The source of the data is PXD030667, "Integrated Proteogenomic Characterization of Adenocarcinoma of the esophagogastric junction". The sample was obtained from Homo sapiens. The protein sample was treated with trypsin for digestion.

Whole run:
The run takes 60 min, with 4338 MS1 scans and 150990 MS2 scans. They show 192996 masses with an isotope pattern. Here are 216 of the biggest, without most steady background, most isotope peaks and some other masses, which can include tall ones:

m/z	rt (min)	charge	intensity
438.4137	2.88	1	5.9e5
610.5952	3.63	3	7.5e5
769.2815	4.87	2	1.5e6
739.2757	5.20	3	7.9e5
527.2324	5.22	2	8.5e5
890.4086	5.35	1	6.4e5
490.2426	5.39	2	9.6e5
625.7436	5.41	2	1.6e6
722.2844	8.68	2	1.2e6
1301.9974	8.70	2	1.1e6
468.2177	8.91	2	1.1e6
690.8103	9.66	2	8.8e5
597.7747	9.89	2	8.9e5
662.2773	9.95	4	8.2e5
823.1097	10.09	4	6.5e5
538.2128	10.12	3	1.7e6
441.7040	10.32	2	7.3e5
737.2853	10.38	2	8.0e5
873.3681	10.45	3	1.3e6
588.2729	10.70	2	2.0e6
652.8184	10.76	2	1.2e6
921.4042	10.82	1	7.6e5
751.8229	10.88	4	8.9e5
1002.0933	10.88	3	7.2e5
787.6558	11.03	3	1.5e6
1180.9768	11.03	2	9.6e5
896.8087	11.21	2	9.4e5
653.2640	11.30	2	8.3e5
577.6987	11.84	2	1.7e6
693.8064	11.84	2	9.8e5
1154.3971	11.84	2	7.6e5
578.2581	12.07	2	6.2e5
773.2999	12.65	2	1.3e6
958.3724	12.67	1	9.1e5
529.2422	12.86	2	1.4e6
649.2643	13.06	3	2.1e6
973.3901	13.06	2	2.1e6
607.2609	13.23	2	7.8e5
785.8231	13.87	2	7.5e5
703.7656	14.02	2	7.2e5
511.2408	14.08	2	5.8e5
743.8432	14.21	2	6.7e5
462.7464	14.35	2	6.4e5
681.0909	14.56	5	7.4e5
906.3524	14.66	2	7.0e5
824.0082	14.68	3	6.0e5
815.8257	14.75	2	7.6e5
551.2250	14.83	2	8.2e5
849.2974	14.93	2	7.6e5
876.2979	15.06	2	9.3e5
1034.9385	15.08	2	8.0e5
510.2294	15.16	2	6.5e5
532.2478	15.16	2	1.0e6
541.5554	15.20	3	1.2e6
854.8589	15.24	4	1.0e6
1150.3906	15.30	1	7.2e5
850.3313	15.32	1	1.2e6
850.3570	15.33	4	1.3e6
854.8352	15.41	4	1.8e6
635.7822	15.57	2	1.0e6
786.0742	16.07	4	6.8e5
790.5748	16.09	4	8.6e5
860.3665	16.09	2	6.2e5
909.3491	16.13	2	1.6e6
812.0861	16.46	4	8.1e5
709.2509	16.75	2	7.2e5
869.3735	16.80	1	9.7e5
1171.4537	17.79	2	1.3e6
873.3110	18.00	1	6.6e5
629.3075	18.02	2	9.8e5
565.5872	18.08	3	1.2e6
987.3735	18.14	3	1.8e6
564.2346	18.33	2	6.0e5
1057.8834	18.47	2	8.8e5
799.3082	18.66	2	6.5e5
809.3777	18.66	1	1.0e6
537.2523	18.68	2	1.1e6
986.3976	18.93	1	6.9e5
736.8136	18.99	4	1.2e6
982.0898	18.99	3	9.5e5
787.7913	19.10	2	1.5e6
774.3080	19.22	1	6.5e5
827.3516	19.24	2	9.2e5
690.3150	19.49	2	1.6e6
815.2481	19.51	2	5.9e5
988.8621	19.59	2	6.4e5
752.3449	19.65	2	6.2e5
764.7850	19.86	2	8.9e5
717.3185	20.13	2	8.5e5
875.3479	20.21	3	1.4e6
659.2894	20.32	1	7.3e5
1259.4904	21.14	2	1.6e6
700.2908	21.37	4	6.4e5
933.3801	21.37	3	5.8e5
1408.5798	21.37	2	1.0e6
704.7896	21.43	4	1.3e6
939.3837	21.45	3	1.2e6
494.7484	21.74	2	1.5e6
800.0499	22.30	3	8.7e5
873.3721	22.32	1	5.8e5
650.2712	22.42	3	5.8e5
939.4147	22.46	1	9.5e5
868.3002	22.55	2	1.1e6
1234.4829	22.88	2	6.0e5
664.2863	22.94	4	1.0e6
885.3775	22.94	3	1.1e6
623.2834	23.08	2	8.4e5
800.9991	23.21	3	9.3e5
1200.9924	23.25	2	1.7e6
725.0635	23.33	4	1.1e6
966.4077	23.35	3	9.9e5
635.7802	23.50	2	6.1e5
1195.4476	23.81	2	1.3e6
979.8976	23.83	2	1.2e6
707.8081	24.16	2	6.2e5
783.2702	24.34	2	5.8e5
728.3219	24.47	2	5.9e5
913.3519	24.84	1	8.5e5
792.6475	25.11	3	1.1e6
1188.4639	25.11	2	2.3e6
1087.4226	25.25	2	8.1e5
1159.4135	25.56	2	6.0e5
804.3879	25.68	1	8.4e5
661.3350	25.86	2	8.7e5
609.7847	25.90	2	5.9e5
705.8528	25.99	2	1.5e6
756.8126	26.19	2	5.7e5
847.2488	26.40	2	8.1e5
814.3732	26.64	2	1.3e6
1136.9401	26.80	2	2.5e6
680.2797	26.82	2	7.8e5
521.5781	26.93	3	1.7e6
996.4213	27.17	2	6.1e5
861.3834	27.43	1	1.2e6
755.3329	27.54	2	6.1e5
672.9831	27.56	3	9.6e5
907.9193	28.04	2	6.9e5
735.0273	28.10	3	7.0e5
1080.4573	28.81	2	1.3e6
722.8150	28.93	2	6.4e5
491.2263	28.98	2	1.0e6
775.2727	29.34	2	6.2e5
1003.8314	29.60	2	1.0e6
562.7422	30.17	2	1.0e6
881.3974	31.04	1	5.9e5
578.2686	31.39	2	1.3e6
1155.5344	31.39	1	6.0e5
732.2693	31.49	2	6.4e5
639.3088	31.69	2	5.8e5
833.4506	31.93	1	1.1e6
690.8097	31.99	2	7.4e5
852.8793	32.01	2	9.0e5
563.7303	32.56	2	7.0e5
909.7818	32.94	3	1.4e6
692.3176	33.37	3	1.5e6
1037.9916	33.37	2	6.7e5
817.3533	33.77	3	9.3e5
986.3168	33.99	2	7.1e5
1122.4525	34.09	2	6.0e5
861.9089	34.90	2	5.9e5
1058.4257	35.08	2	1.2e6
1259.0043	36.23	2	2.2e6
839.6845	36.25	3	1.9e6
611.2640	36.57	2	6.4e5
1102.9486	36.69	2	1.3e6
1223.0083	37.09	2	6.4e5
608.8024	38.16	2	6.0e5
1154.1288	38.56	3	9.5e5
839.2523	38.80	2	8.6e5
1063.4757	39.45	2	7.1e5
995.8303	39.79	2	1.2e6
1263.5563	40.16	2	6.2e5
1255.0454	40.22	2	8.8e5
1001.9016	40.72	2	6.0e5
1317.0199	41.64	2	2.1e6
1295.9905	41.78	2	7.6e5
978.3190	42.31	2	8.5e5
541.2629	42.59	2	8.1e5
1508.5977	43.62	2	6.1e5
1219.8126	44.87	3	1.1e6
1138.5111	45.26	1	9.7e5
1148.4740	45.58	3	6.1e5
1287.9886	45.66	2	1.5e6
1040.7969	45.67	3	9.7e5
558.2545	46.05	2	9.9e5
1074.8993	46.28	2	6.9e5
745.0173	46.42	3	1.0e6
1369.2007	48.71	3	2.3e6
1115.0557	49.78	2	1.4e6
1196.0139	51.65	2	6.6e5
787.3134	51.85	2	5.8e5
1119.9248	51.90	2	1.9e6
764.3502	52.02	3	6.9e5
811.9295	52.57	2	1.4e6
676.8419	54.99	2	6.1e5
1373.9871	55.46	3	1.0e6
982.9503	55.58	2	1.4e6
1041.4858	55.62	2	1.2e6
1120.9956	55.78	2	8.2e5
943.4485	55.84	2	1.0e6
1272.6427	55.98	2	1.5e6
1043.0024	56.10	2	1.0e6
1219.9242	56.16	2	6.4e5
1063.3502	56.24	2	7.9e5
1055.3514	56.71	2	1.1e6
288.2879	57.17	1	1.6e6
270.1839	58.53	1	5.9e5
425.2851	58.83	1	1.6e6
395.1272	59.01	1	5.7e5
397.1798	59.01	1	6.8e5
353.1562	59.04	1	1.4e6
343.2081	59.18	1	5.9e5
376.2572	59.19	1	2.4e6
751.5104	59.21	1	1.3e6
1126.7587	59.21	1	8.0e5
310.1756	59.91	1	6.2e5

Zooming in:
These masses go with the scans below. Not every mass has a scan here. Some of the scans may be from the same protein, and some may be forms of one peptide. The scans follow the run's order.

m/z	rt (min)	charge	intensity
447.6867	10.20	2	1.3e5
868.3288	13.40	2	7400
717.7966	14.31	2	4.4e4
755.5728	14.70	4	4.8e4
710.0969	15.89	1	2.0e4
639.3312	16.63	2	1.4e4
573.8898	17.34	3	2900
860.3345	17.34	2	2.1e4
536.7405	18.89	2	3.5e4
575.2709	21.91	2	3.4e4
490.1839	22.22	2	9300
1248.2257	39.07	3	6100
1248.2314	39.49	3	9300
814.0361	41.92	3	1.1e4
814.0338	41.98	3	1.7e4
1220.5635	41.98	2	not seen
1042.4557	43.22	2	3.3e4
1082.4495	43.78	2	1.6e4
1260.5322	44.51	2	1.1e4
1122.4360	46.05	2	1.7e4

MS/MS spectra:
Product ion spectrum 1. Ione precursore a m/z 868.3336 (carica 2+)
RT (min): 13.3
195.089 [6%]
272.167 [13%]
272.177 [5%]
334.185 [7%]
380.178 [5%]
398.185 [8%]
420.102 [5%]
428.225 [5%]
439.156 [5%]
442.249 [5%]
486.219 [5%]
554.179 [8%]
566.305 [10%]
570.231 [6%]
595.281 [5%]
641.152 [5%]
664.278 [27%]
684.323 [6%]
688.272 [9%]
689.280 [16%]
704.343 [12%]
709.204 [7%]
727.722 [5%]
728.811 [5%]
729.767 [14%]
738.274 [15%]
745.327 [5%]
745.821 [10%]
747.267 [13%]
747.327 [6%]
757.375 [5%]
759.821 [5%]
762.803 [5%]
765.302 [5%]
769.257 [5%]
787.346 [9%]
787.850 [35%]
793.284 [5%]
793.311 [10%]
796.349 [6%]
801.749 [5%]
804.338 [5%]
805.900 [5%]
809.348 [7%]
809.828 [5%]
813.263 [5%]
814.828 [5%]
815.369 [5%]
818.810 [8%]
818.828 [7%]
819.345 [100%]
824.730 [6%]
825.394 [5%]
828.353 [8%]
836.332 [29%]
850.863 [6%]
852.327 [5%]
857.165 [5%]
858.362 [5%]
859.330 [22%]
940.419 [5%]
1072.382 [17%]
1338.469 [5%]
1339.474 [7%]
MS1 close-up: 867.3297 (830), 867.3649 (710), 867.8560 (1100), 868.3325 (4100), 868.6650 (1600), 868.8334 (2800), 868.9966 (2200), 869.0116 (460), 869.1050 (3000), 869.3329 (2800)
Likeliest peptide: LM[Oxidation]HGDEDEEPQS[Phospho]PR
Reliability: confident
From: Pyridoxal-dependent decarboxylase domain-containing protein 1 (PDXDC1, Q6P996) (or a close relative)
Interpreted peaks: 195.089 int. HG | 272.177 y2 | 334.185 b3-CH4SO | 380.178 b3-H2O | 398.185 b3 | 439.156 int. HGDE | 566.305 y5-H3PO4 | 570.231 b5 | 664.278 y5 | 689.280 y12-H3PO4^2+ | 729.767 y12-NH3^2+ | 738.274 y12^2+ | 762.803 y13-H3PO4^2+ | 793.311 y6 | 819.345 precursor-H3PO4^2+ | 836.332 precursor-CH4SO^2+ | 859.330 precursor-H2O^2+ | 1072.382 b9 | 1338.469 y11 | 1339.474 y11 13C

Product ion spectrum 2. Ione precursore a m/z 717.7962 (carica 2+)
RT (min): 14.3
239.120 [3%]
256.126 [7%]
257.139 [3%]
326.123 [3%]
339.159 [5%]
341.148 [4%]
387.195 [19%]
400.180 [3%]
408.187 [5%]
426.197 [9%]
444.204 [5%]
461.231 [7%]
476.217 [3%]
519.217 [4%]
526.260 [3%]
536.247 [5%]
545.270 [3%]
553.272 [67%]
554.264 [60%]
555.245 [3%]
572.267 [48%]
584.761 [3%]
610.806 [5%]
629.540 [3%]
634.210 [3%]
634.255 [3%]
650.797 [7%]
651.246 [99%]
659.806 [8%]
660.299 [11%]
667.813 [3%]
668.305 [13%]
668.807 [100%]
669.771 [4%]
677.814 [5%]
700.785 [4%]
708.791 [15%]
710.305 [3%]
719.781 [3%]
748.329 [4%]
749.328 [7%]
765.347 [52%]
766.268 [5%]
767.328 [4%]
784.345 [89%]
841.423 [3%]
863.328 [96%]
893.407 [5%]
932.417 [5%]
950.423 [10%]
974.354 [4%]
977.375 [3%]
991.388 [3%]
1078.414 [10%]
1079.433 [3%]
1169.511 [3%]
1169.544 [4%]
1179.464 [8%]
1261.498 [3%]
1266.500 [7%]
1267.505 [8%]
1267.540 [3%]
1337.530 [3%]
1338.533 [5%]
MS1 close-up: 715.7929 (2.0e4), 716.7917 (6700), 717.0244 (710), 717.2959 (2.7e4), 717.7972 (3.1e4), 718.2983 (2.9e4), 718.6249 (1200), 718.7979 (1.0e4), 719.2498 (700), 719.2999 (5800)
Likeliest peptide: PASTSQPDPS[Phospho]PDR
Reliability: confident
From: B-cell lymphoma 3 protein (BCL3, P20749)
Interpreted peaks: 256.126 b3 | 339.159 b4-H2O | 387.195 y3 | 426.197 b5-H2O | 444.204 b5 | 553.272 y5-H3PO4 | 554.264 b6-H2O | 555.245 b6-NH3 | 572.267 b6 | 584.761 y11-H3PO4^2+ | 634.210 y5-NH3 | 651.246 y5 | 668.305 y6-H3PO4 | 668.807 precursor-H3PO4^2+ | 708.791 precursor-H2O^2+ | 765.347 y7-H3PO4 | 766.268 y6 | 767.328 b8-NH3 | 784.345 b8 | 863.328 y7 | 893.407 y8-H3PO4 | 950.423 b10-H3PO4 | 974.354 y8-NH3 | 991.388 y8 | 1078.414 y9 | 1179.464 y10 | 1266.500 y11 | 1267.505 y11 13C | 1337.530 y12

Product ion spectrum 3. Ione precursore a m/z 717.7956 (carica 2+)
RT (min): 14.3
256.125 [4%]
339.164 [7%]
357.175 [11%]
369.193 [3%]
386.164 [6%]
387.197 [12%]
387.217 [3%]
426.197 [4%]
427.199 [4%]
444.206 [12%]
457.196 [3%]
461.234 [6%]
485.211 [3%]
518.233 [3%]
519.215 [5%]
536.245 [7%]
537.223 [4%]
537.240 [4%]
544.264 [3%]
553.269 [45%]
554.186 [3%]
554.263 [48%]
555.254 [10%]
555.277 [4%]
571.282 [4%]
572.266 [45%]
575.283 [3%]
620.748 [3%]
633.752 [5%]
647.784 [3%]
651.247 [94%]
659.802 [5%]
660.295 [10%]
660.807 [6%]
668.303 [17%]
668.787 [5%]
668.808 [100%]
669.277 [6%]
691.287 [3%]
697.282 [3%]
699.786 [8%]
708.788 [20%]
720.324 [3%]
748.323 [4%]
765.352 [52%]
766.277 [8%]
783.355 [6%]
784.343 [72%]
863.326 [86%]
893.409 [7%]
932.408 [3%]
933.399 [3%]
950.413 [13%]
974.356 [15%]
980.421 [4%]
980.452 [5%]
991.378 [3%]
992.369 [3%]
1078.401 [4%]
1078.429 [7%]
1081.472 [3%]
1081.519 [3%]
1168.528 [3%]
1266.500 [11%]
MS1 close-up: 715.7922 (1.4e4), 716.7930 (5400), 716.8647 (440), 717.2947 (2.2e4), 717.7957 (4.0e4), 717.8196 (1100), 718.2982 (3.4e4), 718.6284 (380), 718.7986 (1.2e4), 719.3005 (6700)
The same precursor as scan 2 and at about the same time. Shared peaks include that scan's b8, y3, y5, y6, y7, y8, y9 and y11.
Likeliest peptide: PASTSQPDPS[Phospho]PDR
Reliability: confident
From: B-cell lymphoma 3 protein (BCL3, P20749)
Interpreted peaks: 256.125 b3 | 339.164 b4-H2O | 357.175 b4 | 387.197 y3 | 426.197 b5-H2O | 444.206 b5 | 553.269 y5-H3PO4 | 572.266 b6 | 633.752 y11^2+ | 651.247 y5 | 668.303 y6-H3PO4 | 668.808 precursor-H3PO4^2+ | 669.277 y12^2+ | 708.788 precursor-H2O^2+ | 765.352 y7-H3PO4 | 766.277 y6 | 784.343 b8 | 863.326 y7 | 893.409 y8-H3PO4 | 950.413 b10-H3PO4 | 974.356 y8-NH3 | 980.452 y9-H3PO4 | 991.378 y8 | 1078.429 y9 | 1081.472 y10-H3PO4 | 1168.528 y11-H3PO4 | 1266.500 y11

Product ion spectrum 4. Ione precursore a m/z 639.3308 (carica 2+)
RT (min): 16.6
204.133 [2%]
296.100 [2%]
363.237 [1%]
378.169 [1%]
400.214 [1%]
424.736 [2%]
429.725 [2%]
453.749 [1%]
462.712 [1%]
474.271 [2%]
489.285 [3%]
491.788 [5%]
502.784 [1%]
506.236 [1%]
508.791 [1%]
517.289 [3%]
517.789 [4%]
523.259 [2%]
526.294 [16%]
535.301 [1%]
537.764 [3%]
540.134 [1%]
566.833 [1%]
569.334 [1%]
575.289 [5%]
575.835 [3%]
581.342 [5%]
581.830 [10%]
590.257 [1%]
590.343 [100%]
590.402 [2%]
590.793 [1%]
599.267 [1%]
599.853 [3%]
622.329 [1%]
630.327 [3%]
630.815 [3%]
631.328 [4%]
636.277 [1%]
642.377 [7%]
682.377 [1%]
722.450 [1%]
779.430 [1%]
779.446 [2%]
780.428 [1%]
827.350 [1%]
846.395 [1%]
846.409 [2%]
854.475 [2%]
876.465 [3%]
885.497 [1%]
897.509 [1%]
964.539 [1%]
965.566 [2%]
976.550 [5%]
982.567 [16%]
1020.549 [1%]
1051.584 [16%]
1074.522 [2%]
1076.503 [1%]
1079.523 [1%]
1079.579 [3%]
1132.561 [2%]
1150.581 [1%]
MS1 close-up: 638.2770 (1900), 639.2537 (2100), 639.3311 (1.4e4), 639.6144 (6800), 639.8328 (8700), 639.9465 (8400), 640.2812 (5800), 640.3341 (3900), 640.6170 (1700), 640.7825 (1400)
Likeliest peptide: KS[Phospho]PSRPILDGK
Reliability: confident
From: Oligophrenin-1 (OPHN1, O60890)
Interpreted peaks: 204.133 y2 | 296.100 b2 | 491.788 y9^2+ | 517.289 b10-H3PO4^2+ | 526.294 y10-H3PO4^2+ | 537.764 b9^2+ | 575.289 y10^2+ | 590.343 precursor-H3PO4^2+ | 630.327 precursor-H2O^2+ | 630.815 precursor-NH3^2+ | 636.277 b5 | 642.377 y6 | 846.409 b7 | 885.497 y8 | 964.539 y9-H2O | 976.550 b9-H3PO4 | 982.567 y9 | 1051.584 y10-H3PO4 | 1074.522 b9 | 1132.561 y10-NH3

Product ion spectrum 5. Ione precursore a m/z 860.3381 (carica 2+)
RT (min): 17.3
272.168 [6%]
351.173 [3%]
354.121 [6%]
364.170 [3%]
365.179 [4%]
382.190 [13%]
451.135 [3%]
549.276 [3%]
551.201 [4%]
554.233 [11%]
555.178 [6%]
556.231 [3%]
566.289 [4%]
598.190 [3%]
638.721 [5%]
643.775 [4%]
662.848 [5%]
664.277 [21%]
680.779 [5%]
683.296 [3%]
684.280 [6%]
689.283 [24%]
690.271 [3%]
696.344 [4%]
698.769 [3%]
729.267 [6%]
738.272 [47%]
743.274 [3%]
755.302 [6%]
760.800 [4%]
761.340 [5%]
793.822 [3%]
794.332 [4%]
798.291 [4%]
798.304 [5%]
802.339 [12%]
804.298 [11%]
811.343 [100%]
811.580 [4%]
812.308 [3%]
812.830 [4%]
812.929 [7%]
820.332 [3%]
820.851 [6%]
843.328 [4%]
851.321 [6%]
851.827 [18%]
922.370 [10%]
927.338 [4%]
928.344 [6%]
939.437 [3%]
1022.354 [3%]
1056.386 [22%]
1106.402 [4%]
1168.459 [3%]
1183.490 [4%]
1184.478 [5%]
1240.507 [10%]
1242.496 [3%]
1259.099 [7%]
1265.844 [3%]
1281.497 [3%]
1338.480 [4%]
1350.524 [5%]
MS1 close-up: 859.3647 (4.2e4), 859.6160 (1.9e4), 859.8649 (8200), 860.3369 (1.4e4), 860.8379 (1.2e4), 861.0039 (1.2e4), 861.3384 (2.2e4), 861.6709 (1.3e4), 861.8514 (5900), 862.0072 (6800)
Compared with scan 1, this peptide measures about 15.99 Da lighter. The peaks in common include that scan's y5, y11 and y12^2+. Shifted by that mass: that scan's b3 to 382.190, b5 to 554.233, b9 to 1056.386.
Likeliest peptide: LMHGDEDEEPQS[Phospho]PR
Reliability: confident
From: Pyridoxal-dependent decarboxylase domain-containing protein 1 (PDXDC1, Q6P996) (or a close relative)
Interpreted peaks: 272.168 y2 | 382.190 b3 | 554.233 b5 | 664.277 y5 | 689.283 y12-H3PO4^2+ | 729.267 y12-H2O^2+ | 738.272 y12^2+ | 798.304 b7 | 811.343 precursor-H3PO4^2+ | 851.321 precursor-H2O^2+ | 851.827 precursor-NH3^2+ | 922.370 y7 | 927.338 b8 | 1056.386 b9 | 1183.490 y10-H3PO4 | 1240.507 y11-H3PO4 | 1281.497 b11 | 1338.480 y11 | 1350.524 b12-H3PO4

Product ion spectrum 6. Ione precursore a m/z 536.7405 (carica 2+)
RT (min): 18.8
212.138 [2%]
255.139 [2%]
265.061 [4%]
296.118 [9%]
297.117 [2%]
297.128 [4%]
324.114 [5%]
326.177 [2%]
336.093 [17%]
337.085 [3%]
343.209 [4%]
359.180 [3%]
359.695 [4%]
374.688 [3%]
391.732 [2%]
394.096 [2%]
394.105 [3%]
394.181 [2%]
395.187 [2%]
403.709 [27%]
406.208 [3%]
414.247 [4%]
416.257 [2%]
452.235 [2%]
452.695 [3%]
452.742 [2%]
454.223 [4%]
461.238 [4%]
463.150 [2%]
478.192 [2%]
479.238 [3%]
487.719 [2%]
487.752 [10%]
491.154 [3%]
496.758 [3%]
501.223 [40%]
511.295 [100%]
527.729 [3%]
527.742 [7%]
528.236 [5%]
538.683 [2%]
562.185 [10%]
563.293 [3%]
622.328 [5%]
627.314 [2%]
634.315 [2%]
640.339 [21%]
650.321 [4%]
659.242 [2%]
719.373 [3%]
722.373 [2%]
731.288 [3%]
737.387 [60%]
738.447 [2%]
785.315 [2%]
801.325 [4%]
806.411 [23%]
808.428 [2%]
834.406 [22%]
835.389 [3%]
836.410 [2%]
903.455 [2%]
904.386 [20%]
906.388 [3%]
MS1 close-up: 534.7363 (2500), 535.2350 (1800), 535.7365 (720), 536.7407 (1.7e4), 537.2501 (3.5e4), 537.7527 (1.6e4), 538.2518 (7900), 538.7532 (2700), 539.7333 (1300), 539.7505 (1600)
Likeliest peptide: APS[Phospho]PEPAAPR
Reliability: confident
From: B-cell lymphoma 3 protein (BCL3, P20749)
Interpreted peaks: 255.139 y2-NH3 | 326.177 y3-NH3 | 336.093 b3 | 343.209 y3 | 394.096 int. S[Phospho]PE | 395.187 int. PEPA | 403.709 y8-H3PO4^2+ | 414.247 y4 | 452.235 y9-H3PO4^2+ | 452.695 y8^2+ | 487.752 precursor-H3PO4^2+ | 491.154 int. PS[Phospho]PE | 501.223 y9^2+ | 511.295 y5 | 527.742 precursor-H2O^2+ | 528.236 precursor-NH3^2+ | 562.185 b5 | 622.328 y6-H2O | 640.339 y6 | 659.242 b6 | 719.373 y7-H2O | 737.387 y7 | 801.325 b8 | 806.411 y8-H3PO4 | 903.455 y9-H3PO4 | 904.386 y8

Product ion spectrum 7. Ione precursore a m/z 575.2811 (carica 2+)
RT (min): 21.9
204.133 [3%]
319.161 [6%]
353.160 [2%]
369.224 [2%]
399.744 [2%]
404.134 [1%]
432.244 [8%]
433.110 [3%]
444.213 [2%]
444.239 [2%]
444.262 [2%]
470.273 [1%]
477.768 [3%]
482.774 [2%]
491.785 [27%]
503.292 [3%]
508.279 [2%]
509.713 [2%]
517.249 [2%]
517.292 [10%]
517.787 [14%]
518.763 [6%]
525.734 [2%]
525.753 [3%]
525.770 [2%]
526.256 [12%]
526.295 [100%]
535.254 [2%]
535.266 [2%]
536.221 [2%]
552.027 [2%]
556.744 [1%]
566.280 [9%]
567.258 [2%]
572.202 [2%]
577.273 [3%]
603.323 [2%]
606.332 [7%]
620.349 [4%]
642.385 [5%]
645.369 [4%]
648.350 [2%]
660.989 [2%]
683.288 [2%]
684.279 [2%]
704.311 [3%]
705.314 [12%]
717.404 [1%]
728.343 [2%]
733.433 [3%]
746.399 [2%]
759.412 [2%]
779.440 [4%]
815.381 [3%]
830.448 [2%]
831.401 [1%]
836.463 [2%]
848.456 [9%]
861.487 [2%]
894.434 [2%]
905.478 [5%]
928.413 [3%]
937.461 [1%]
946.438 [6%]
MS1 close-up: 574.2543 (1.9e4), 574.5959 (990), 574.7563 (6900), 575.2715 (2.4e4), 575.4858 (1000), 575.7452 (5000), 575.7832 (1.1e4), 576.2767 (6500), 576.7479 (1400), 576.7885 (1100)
Against scan 4, the neutral mass is about 128.10 Da lighter. The peaks in common include scan 4's y2, y6 and y9^2+. Shifted by that mass: that scan's b9 to 946.438 (b8 here).
Likeliest peptide: S[Phospho]PSRPILDGK
Reliability: confident
From: Oligophrenin-1 (OPHN1, O60890)
Interpreted peaks: 204.133 y2 | 319.161 y3 | 399.744 y7^2+ | 432.244 y4 | 491.785 y9^2+ | 526.295 precursor-H3PO4^2+ | 566.280 precursor-H2O^2+ | 620.349 b6-H3PO4 | 642.385 y6 | 733.433 b7-H3PO4 | 831.401 b7 | 848.456 b8-H3PO4 | 905.478 b9-H3PO4 | 946.438 b8

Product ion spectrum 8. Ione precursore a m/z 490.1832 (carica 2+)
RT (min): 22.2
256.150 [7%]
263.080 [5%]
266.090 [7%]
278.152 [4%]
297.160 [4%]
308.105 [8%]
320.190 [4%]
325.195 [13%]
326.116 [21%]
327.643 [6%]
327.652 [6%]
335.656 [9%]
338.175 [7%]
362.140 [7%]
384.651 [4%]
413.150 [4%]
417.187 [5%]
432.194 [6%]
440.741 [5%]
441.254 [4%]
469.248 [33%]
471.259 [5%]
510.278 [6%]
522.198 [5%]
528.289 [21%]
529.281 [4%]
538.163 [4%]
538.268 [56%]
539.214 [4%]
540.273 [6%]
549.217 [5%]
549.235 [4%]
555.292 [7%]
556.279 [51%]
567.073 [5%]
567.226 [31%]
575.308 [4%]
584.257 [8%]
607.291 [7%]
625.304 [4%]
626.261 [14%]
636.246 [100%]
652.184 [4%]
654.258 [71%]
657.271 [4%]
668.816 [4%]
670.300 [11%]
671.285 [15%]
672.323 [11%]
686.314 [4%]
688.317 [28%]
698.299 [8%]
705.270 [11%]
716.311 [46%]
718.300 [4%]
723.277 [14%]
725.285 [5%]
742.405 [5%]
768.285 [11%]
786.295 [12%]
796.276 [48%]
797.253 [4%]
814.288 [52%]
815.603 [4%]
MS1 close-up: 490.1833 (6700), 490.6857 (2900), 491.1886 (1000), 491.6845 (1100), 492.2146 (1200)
Likeliest peptide: RVS[Phospho]SGSC[Carbamidomethyl]F
Reliability: fairly confident
Alternatives: RVSS[Phospho]GSC[Carbamidomethyl]F [doubtful]
From: Mitochondrial carrier homolog 1 (MTCH1, Q9NZJ7)
Interpreted peaks (top candidate): 308.105 y2-H2O | 325.195 b3-H3PO4 | 326.116 y2 | 413.150 y3 | 469.248 b5-H3PO4 | 549.217 b5-H2O | 556.279 b6-H3PO4 | 567.226 b5 | 626.261 a6 | 636.246 b6-H2O | 654.258 b6 | 716.311 b7-H3PO4 | 725.285 y7-H3PO4 | 786.295 a7 | 796.276 b7-H2O | 814.288 b7

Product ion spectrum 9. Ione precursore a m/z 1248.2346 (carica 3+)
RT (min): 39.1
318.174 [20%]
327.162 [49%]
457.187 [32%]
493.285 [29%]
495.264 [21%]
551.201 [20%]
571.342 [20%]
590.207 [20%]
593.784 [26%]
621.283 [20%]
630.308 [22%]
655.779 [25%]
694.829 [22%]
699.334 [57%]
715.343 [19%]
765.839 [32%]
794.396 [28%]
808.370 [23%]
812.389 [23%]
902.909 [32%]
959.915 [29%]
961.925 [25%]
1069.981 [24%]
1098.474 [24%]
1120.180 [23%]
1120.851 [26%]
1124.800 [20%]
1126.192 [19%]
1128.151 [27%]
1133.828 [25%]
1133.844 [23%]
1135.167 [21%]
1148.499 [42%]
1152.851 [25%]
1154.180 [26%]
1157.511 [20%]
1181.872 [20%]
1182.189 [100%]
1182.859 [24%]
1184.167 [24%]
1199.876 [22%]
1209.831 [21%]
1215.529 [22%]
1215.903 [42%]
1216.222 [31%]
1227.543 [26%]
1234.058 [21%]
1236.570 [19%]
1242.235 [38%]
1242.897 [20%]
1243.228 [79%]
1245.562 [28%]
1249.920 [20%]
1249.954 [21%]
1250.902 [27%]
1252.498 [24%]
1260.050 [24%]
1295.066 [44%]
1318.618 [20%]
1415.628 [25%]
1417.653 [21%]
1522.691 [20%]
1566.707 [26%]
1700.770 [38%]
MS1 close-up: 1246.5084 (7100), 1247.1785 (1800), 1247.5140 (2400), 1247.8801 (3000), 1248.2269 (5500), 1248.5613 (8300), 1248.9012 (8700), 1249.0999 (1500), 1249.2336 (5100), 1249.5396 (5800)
Likeliest peptide: LSSGPEQITLEASSTEGHPGAPS[Phospho]PQHTDQTEAFQK
Reliability: doubtful
Alternatives: LSSGPEQITLEASSTEGHPGAPSPQHT[Phospho]DQTEAFQK [doubtful]; LSSGPEQITLEASSTEGHPGAPSPQHTDQT[Phospho]EAFQK [doubtful]
From: Pyridoxal-dependent decarboxylase domain-containing protein 1 (PDXDC1, Q6P996), if the peptide is right
Interpreted peaks (top candidate): 593.784 y10-H2O^2+ | 699.334 b7 | 715.343 y12^2+ | 1215.529 y22^2+ | 1242.235 precursor-H2O^3+ | 1415.628 y26^2+ | 1522.691 y28^2+

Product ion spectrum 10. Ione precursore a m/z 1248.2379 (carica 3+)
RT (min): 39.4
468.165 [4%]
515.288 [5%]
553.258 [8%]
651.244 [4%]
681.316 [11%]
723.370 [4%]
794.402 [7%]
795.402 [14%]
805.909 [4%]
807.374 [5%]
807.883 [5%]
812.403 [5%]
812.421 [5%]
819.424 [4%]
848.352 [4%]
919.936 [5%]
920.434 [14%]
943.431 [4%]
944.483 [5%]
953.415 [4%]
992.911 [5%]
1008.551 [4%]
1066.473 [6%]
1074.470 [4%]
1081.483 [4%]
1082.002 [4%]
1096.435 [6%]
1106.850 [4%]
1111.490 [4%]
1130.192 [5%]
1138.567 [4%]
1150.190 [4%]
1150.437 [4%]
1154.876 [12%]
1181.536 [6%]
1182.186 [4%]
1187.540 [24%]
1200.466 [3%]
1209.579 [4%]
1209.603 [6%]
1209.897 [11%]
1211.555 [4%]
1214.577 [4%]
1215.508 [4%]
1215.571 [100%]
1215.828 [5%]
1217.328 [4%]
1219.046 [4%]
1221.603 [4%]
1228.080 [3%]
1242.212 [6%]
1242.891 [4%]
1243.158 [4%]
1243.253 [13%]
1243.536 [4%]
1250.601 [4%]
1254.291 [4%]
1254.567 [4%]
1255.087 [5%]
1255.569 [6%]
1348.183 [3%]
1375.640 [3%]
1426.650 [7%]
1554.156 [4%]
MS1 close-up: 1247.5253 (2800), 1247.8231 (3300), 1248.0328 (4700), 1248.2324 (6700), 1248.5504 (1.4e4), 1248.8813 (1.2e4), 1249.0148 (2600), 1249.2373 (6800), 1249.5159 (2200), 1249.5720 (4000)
Likeliest peptide: LSS[Phospho]GPEQITLEASSTEGHPGAPSPQHTDQTEAFQK
Reliability: tentative
Alternatives: LS[Phospho]SGPEQITLEASSTEGHPGAPSPQHTDQTEAFQK [tentative]
From: Pyridoxal-dependent decarboxylase domain-containing protein 1 (PDXDC1, Q6P996)
Interpreted peaks (top candidate): 553.258 b6-H3PO4 | 651.244 b6 | 681.316 b7-H3PO4 | 723.370 y6 | 794.402 b8-H3PO4 | 807.374 y14^2+ | 919.936 y17^2+ | 992.911 b19-NH3^2+ | 1008.551 b10-H3PO4 | 1081.483 y20^2+ | 1187.540 y10-NH3 | 1215.571 precursor-H3PO4^3+ | 1219.046 y23^2+ | 1242.212 precursor-H2O^3+ | 1254.567 y24^2+ | 1375.640 y26^2+

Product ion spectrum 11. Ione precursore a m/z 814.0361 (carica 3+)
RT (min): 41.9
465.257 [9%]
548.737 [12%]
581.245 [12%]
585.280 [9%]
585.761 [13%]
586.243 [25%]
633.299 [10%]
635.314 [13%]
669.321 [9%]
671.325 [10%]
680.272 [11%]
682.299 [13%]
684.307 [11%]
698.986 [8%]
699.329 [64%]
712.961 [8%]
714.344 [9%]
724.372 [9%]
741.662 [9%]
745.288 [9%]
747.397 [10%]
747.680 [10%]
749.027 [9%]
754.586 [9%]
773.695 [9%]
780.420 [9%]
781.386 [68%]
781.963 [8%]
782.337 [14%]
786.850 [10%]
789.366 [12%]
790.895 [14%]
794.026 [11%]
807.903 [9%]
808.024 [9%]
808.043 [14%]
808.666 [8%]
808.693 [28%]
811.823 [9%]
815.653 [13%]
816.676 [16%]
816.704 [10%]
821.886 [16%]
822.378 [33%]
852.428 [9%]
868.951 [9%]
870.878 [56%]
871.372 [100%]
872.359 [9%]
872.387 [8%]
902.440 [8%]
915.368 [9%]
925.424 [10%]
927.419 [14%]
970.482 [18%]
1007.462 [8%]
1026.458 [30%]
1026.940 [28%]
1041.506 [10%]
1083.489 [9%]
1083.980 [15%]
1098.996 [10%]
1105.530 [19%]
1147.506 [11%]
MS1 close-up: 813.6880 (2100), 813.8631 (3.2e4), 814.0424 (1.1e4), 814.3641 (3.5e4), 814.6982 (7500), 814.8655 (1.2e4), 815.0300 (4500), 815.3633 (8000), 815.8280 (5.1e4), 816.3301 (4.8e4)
Likeliest peptide: S[Phospho]LRGSDALSETSSVSHIEDLEK
Reliability: tentative
Alternatives: SLRGS[Phospho]DALSETSSVSHIEDLEK [doubtful]; SLRGSDALS[Phospho]ETSSVSHIEDLEK [doubtful]
From: Pyridoxal-dependent decarboxylase domain-containing protein 1 (PDXDC1, Q6P996)
Interpreted peaks (top candidate): 548.737 b10^2+ | 581.245 b5 | 633.299 y5 | 669.321 b7-H3PO4 | 781.386 precursor-H3PO4^3+ | 808.043 precursor-H2O^3+ | 970.482 y8 | 1026.458 b19^2+ | 1147.506 b21^2+

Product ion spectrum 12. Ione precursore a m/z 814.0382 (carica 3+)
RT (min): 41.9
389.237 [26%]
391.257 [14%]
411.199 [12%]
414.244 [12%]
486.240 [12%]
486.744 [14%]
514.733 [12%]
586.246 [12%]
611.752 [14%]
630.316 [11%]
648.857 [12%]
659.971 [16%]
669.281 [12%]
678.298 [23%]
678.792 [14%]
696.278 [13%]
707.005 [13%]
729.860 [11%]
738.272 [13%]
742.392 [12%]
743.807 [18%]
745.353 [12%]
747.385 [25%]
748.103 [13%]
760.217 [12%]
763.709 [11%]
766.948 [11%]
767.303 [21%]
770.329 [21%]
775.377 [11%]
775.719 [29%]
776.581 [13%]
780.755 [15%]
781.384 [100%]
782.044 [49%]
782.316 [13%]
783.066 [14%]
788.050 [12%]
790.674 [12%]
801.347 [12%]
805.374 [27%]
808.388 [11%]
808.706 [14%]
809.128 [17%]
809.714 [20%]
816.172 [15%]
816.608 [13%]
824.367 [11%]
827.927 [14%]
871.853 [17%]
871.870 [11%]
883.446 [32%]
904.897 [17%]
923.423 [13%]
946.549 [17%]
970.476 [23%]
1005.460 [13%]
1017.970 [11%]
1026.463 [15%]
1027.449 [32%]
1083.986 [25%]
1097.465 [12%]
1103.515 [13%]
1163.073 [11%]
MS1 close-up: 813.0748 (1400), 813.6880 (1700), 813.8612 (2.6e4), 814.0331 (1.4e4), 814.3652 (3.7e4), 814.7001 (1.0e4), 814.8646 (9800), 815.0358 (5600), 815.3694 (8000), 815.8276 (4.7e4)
Likeliest peptide: SLRGS[Phospho]DALSETSSVSHIEDLEK
Reliability: tentative
Alternatives: S[Phospho]LRGSDALSETSSVSHIEDLEK [doubtful]
From: Pyridoxal-dependent decarboxylase domain-containing protein 1 (PDXDC1, Q6P996), if the peptide is right
Interpreted peaks (top candidate): 389.237 y3 | 411.199 int. SVSH | 414.244 b4 | 767.303 b7 | 770.329 b15-H2O^2+ | 781.384 precursor-H3PO4^3+ | 883.446 y7 | 970.476 y8

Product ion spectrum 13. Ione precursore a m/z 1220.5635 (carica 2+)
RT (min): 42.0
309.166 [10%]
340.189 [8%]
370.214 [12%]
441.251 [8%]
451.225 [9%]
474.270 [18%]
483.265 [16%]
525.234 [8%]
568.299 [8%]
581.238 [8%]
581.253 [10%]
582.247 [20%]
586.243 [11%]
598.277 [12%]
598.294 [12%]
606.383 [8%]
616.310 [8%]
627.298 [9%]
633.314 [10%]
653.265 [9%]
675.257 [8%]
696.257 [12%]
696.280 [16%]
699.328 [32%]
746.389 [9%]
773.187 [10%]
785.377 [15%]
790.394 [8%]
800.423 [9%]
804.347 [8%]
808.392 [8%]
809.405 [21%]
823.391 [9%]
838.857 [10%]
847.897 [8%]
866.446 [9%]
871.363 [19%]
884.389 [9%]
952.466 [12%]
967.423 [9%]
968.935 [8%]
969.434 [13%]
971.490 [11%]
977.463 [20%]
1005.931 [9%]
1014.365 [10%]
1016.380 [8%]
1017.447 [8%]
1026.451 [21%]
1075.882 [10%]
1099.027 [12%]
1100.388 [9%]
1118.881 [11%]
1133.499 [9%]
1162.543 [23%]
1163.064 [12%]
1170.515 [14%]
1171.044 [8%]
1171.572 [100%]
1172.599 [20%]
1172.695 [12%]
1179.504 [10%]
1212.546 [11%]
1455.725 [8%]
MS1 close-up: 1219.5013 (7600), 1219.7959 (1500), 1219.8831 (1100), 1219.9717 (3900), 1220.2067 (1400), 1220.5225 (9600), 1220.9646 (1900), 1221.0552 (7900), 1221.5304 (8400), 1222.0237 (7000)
Likeliest peptide: SLRGSDALS[Phospho]ETSSVSHIEDLEK
Reliability: tentative
Alternatives: SLRGS[Phospho]DALSETSSVSHIEDLEK [doubtful]; S[Phospho]LRGSDALSETSSVSHIEDLEK [doubtful]; SLRGSDALSETSSVS[Phospho]HIEDLEK [doubtful]
From: Pyridoxal-dependent decarboxylase domain-containing protein 1 (PDXDC1, Q6P996)
Interpreted peaks (top candidate): 483.265 b5-H2O | 598.294 b6-H2O | 616.310 b6 | 633.314 y5 | 746.389 y6 | 800.423 b8 | 838.857 b16-H2O^2+ | 952.466 y8-H2O | 967.423 b9 | 968.935 b18^2+ | 969.434 b18^2+ 13C | 977.463 b19-H3PO4^2+ | 1017.447 b19-H2O^2+ | 1026.451 b19^2+ | 1171.572 precursor-H3PO4^2+ | 1179.504 b11-H2O

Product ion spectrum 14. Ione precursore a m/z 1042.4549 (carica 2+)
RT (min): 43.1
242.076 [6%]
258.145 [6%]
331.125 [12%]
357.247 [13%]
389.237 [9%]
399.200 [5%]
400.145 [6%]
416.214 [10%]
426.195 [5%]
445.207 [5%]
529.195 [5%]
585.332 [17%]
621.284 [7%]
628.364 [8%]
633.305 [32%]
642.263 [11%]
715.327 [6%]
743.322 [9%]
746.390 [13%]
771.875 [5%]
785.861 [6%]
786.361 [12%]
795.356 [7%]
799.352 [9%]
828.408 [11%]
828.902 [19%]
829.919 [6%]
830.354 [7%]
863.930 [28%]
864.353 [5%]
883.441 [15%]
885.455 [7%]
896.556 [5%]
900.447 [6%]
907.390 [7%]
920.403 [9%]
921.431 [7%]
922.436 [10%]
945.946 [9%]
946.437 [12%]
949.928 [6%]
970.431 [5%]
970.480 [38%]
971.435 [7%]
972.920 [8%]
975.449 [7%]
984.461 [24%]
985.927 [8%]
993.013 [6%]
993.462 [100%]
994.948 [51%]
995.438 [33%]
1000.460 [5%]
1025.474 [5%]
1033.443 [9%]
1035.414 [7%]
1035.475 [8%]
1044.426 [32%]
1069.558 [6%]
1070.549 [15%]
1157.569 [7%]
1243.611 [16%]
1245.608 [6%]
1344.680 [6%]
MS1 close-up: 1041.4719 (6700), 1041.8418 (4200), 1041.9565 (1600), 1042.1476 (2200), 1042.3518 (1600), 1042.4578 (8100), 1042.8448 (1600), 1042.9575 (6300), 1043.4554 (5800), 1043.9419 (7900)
Likeliest peptide: GSDALS[Phospho]ETSSVSHIEDLEK
Reliability: leaning
Alternatives: GSDALSET[Phospho]SSVSHIEDLEK [doubtful]
From: Pyridoxal-dependent decarboxylase domain-containing protein 1 (PDXDC1, Q6P996)
Interpreted peaks (top candidate): 242.076 b3-H2O | 258.145 y2-H2O | 331.125 b4 | 389.237 y3 | 426.195 b5-H2O | 633.305 y5 | 642.263 b7-H3PO4 | 743.322 b8-H3PO4 | 746.390 y6 | 771.875 y14-H3PO4^2+ | 799.352 b16-H3PO4^2+ | 828.408 y15-H3PO4^2+ | 830.354 b9-H3PO4 | 863.930 y16-H3PO4^2+ | 883.441 y7 | 920.403 b18-H3PO4^2+ | 921.431 y17-H3PO4^2+ | 970.431 y17^2+ | 970.480 y8 | 993.462 precursor-H3PO4^2+ | 1033.443 precursor-H2O^2+ | 1069.558 y9 | 1243.611 y11 | 1344.680 y12

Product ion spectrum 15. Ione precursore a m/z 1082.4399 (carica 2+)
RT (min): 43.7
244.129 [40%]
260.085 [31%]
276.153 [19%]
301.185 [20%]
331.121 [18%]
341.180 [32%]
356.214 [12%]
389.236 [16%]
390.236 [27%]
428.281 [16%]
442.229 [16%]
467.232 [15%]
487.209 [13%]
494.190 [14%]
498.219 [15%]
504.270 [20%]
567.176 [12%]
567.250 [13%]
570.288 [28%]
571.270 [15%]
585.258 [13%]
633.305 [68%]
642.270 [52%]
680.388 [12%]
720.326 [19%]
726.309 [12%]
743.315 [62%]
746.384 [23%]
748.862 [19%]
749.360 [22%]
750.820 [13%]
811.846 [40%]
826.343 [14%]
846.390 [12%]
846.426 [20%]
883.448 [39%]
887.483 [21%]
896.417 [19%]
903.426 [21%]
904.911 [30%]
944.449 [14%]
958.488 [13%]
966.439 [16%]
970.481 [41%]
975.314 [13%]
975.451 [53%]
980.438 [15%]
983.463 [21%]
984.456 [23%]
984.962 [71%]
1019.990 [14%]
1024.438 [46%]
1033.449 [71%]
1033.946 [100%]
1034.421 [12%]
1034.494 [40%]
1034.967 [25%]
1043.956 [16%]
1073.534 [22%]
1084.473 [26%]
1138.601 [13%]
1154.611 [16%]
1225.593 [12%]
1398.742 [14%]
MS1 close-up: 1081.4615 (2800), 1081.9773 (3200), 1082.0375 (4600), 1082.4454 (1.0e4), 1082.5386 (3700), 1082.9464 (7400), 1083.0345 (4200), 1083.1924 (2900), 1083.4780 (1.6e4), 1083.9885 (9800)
Likeliest peptide: GSDALS[Phospho]ETSS[Phospho]VSHIEDLEK
Reliability: tentative
Alternatives: GSDALS[Phospho]ETS[Phospho]SVSHIEDLEK [doubtful]; GSDALSET[Phospho]SS[Phospho]VSHIEDLEK [doubtful]; GSDALSET[Phospho]S[Phospho]SVSHIEDLEK [doubtful]
From: Pyridoxal-dependent decarboxylase domain-containing protein 1 (PDXDC1, Q6P996)
Interpreted peaks (top candidate): 260.085 b3 | 276.153 y2 | 331.121 b4 | 389.236 y3 | 504.270 y4 | 633.305 y5 | 642.270 b7-H3PO4 | 743.315 b8-H3PO4 | 746.384 y6 | 811.846 y14-H3PO4^2+ | 883.448 y7 | 970.481 y8 | 1033.449 precursor-H3PO4^2+ | 1033.946 precursor-H3PO4^2+ 13C | 1225.593 y11-H3PO4

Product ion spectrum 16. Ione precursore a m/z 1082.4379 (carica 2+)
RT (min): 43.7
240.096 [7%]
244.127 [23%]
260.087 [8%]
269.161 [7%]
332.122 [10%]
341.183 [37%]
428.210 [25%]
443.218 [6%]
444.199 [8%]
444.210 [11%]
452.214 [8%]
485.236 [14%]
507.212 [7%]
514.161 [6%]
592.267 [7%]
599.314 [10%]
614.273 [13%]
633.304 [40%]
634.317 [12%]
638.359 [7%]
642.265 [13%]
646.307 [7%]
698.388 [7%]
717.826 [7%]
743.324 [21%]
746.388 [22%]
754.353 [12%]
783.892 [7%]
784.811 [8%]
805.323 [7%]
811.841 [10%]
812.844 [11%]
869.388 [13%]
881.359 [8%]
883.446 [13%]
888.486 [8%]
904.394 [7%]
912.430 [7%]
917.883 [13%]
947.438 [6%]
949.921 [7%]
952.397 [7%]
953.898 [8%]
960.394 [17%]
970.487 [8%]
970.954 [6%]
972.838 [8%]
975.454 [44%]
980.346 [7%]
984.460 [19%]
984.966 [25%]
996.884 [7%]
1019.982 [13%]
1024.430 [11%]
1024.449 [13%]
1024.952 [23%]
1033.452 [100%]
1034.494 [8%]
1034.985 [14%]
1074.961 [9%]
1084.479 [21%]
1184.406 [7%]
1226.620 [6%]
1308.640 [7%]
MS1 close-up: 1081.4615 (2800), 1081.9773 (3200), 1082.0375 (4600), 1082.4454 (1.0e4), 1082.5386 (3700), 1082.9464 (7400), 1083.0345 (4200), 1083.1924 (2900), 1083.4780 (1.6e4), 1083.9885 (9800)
Likeliest peptide: GSDALSETS[Phospho]S[Phospho]VSHIEDLEK
Reliability: doubtful
Alternatives: GSDALS[Phospho]ETSS[Phospho]VSHIEDLEK [doubtful]; GSDALSET[Phospho]SS[Phospho]VSHIEDLEK [doubtful]; GSDALS[Phospho]ETS[Phospho]SVSHIEDLEK [doubtful]
From: Pyridoxal-dependent decarboxylase domain-containing protein 1 (PDXDC1, Q6P996), if the peptide is right
Interpreted peaks (top candidate): 260.087 b3 | 444.210 b5 | 633.304 y5 | 642.265 b7-H2O | 743.324 b8-H2O | 746.388 y6 | 811.841 y14-H3PO4^2+ | 883.446 y7 | 960.394 b18-H3PO4^2+ | 970.487 y8 | 1033.452 precursor-H3PO4^2+

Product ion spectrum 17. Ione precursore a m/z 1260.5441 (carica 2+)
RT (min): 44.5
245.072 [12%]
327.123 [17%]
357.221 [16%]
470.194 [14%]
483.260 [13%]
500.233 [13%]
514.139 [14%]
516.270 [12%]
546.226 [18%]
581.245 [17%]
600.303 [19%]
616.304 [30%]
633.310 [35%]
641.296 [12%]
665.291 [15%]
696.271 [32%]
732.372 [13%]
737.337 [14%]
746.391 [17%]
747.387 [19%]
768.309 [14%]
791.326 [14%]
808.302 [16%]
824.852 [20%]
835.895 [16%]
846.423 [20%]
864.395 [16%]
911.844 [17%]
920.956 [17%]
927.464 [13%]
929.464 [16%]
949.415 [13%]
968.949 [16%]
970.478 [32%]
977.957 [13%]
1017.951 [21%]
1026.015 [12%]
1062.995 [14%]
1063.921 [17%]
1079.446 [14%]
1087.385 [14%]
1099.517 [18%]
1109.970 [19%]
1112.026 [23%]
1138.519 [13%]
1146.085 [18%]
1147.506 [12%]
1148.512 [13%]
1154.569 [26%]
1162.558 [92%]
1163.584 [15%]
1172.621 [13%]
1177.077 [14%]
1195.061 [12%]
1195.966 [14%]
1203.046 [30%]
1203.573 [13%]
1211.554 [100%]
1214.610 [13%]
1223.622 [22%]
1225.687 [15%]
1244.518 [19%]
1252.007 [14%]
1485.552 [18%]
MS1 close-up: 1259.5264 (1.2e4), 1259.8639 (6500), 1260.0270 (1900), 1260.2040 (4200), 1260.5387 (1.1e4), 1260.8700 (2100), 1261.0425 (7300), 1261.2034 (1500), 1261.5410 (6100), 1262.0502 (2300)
Likeliest peptide: S[Phospho]LRGSDALS[Phospho]ETSSVSHIEDLEK
Reliability: doubtful
Alternatives: SLRGS[Phospho]DALS[Phospho]ETSSVSHIEDLEK [doubtful]; S[Phospho]LRGSDALSETS[Phospho]SVSHIEDLEK [doubtful]; S[Phospho]LRGSDALSETSS[Phospho]VSHIEDLEK [doubtful]
From: Pyridoxal-dependent decarboxylase domain-containing protein 1 (PDXDC1, Q6P996), if the peptide is right
Interpreted peaks (top candidate): 581.245 b5 | 633.310 y5 | 696.271 b6 | 746.391 y6 | 949.415 b9-H3PO4 | 970.478 y8 | 1211.554 precursor-H3PO4^2+

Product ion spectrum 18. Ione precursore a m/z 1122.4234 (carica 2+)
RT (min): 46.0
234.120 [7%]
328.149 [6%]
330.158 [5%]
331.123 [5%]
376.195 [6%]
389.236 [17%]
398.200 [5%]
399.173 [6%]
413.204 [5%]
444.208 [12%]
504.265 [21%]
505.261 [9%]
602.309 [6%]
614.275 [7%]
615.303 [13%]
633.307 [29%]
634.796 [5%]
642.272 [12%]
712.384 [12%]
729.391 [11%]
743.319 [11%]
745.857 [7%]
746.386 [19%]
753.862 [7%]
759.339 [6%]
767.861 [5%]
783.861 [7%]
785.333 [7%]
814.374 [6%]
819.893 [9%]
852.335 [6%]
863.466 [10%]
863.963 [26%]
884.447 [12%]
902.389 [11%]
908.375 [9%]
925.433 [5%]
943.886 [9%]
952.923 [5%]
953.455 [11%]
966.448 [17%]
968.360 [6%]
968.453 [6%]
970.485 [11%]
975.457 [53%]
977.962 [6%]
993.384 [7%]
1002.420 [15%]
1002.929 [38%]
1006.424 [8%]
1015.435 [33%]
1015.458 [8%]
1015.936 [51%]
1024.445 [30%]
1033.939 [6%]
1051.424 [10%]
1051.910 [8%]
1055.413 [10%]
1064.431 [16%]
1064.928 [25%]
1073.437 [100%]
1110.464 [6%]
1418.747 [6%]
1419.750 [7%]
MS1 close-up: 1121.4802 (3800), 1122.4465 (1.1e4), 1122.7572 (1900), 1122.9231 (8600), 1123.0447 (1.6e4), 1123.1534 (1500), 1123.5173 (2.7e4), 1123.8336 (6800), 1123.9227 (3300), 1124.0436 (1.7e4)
Likeliest peptide: GSDALS[Phospho]ETS[Phospho]S[Phospho]VSHIEDLEK
Reliability: tentative
Alternatives: GSDALSET[Phospho]S[Phospho]S[Phospho]VSHIEDLEK [doubtful]
From: Pyridoxal-dependent decarboxylase domain-containing protein 1 (PDXDC1, Q6P996), if the peptide is right
Interpreted peaks (top candidate): 331.123 b4 | 389.236 y3 | 444.208 b5 | 504.265 y4 | 633.307 y5 | 642.272 b7-H3PO4 | 743.319 b8-H3PO4 | 746.386 y6 | 908.375 y15-H3PO4^2+ | 943.886 y16-H3PO4^2+ | 953.455 y8-NH3 | 970.485 y8 | 1073.437 precursor-H3PO4^2+

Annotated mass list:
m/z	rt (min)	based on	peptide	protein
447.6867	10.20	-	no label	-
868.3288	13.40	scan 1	LM[Oxidation]HGDEDEEPQS[Phospho]PR	PDXDC1 (or a close relative)
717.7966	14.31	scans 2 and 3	PASTSQPDPS[Phospho]PDR	BCL3
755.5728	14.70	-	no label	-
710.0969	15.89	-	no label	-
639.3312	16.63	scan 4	KS[Phospho]PSRPILDGK	OPHN1
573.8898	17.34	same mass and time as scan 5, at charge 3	LMHGDEDEEPQS[Phospho]PR	PDXDC1 (or a close relative)
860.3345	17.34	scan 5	LMHGDEDEEPQS[Phospho]PR	PDXDC1 (or a close relative)
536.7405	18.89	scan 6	APS[Phospho]PEPAAPR	BCL3
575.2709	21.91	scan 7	S[Phospho]PSRPILDGK	OPHN1
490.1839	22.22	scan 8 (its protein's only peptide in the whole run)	RVS[Phospho]SGSC[Carbamidomethyl]F (site uncertain)	MTCH1 (rests on one peptide)
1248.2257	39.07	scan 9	LSSGPEQITLEASSTEGHPGAPS[Phospho]PQHTDQTEAFQK (only a guess)	PDXDC1, if the peptide is right
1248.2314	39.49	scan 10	LSS[Phospho]GPEQITLEASSTEGHPGAPSPQHTDQTEAFQK (site uncertain)	PDXDC1
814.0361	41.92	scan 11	S[Phospho]LRGSDALSETSSVSHIEDLEK (site uncertain)	PDXDC1
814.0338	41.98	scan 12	SLRGS[Phospho]DALSETSSVSHIEDLEK (uncertain)	PDXDC1, if the peptide is right
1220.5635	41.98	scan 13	SLRGSDALS[Phospho]ETSSVSHIEDLEK (site uncertain)	PDXDC1
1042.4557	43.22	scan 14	GSDALS[Phospho]ETSSVSHIEDLEK (site uncertain)	PDXDC1
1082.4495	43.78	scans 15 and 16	GSDALS[Phospho]ETSS[Phospho]VSHIEDLEK (site uncertain)	PDXDC1
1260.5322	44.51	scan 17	S[Phospho]LRGSDALS[Phospho]ETSSVSHIEDLEK (only a guess)	PDXDC1, if the peptide is right
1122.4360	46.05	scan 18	GSDALS[Phospho]ETS[Phospho]S[Phospho]VSHIEDLEK (only a guess)	PDXDC1, if the peptide is right

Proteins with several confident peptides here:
- Scans 1, 5, 10, 11, 13, 14 and 15: 4 peptides of Pyridoxal-dependent decarboxylase domain-containing protein 1 (PDXDC1, Q6P996). These scans cover residues 68-81, 710-731 and 735-769 of its 788 residues. 1 of the peptides could also come from a close relative. Scans 9, 12, 16, 17 and 18 may belong here too.
- Scans 2, 3 and 6: 2 peptides of B-cell lymphoma 3 protein (BCL3, P20749). These scans cover residues 39-48 and 365-377 of its 454 residues.
- Scans 4 and 7: 2 peptides of Oligophrenin-1 (OPHN1, O60890). These scans cover residues 651-661 of its 802 residues.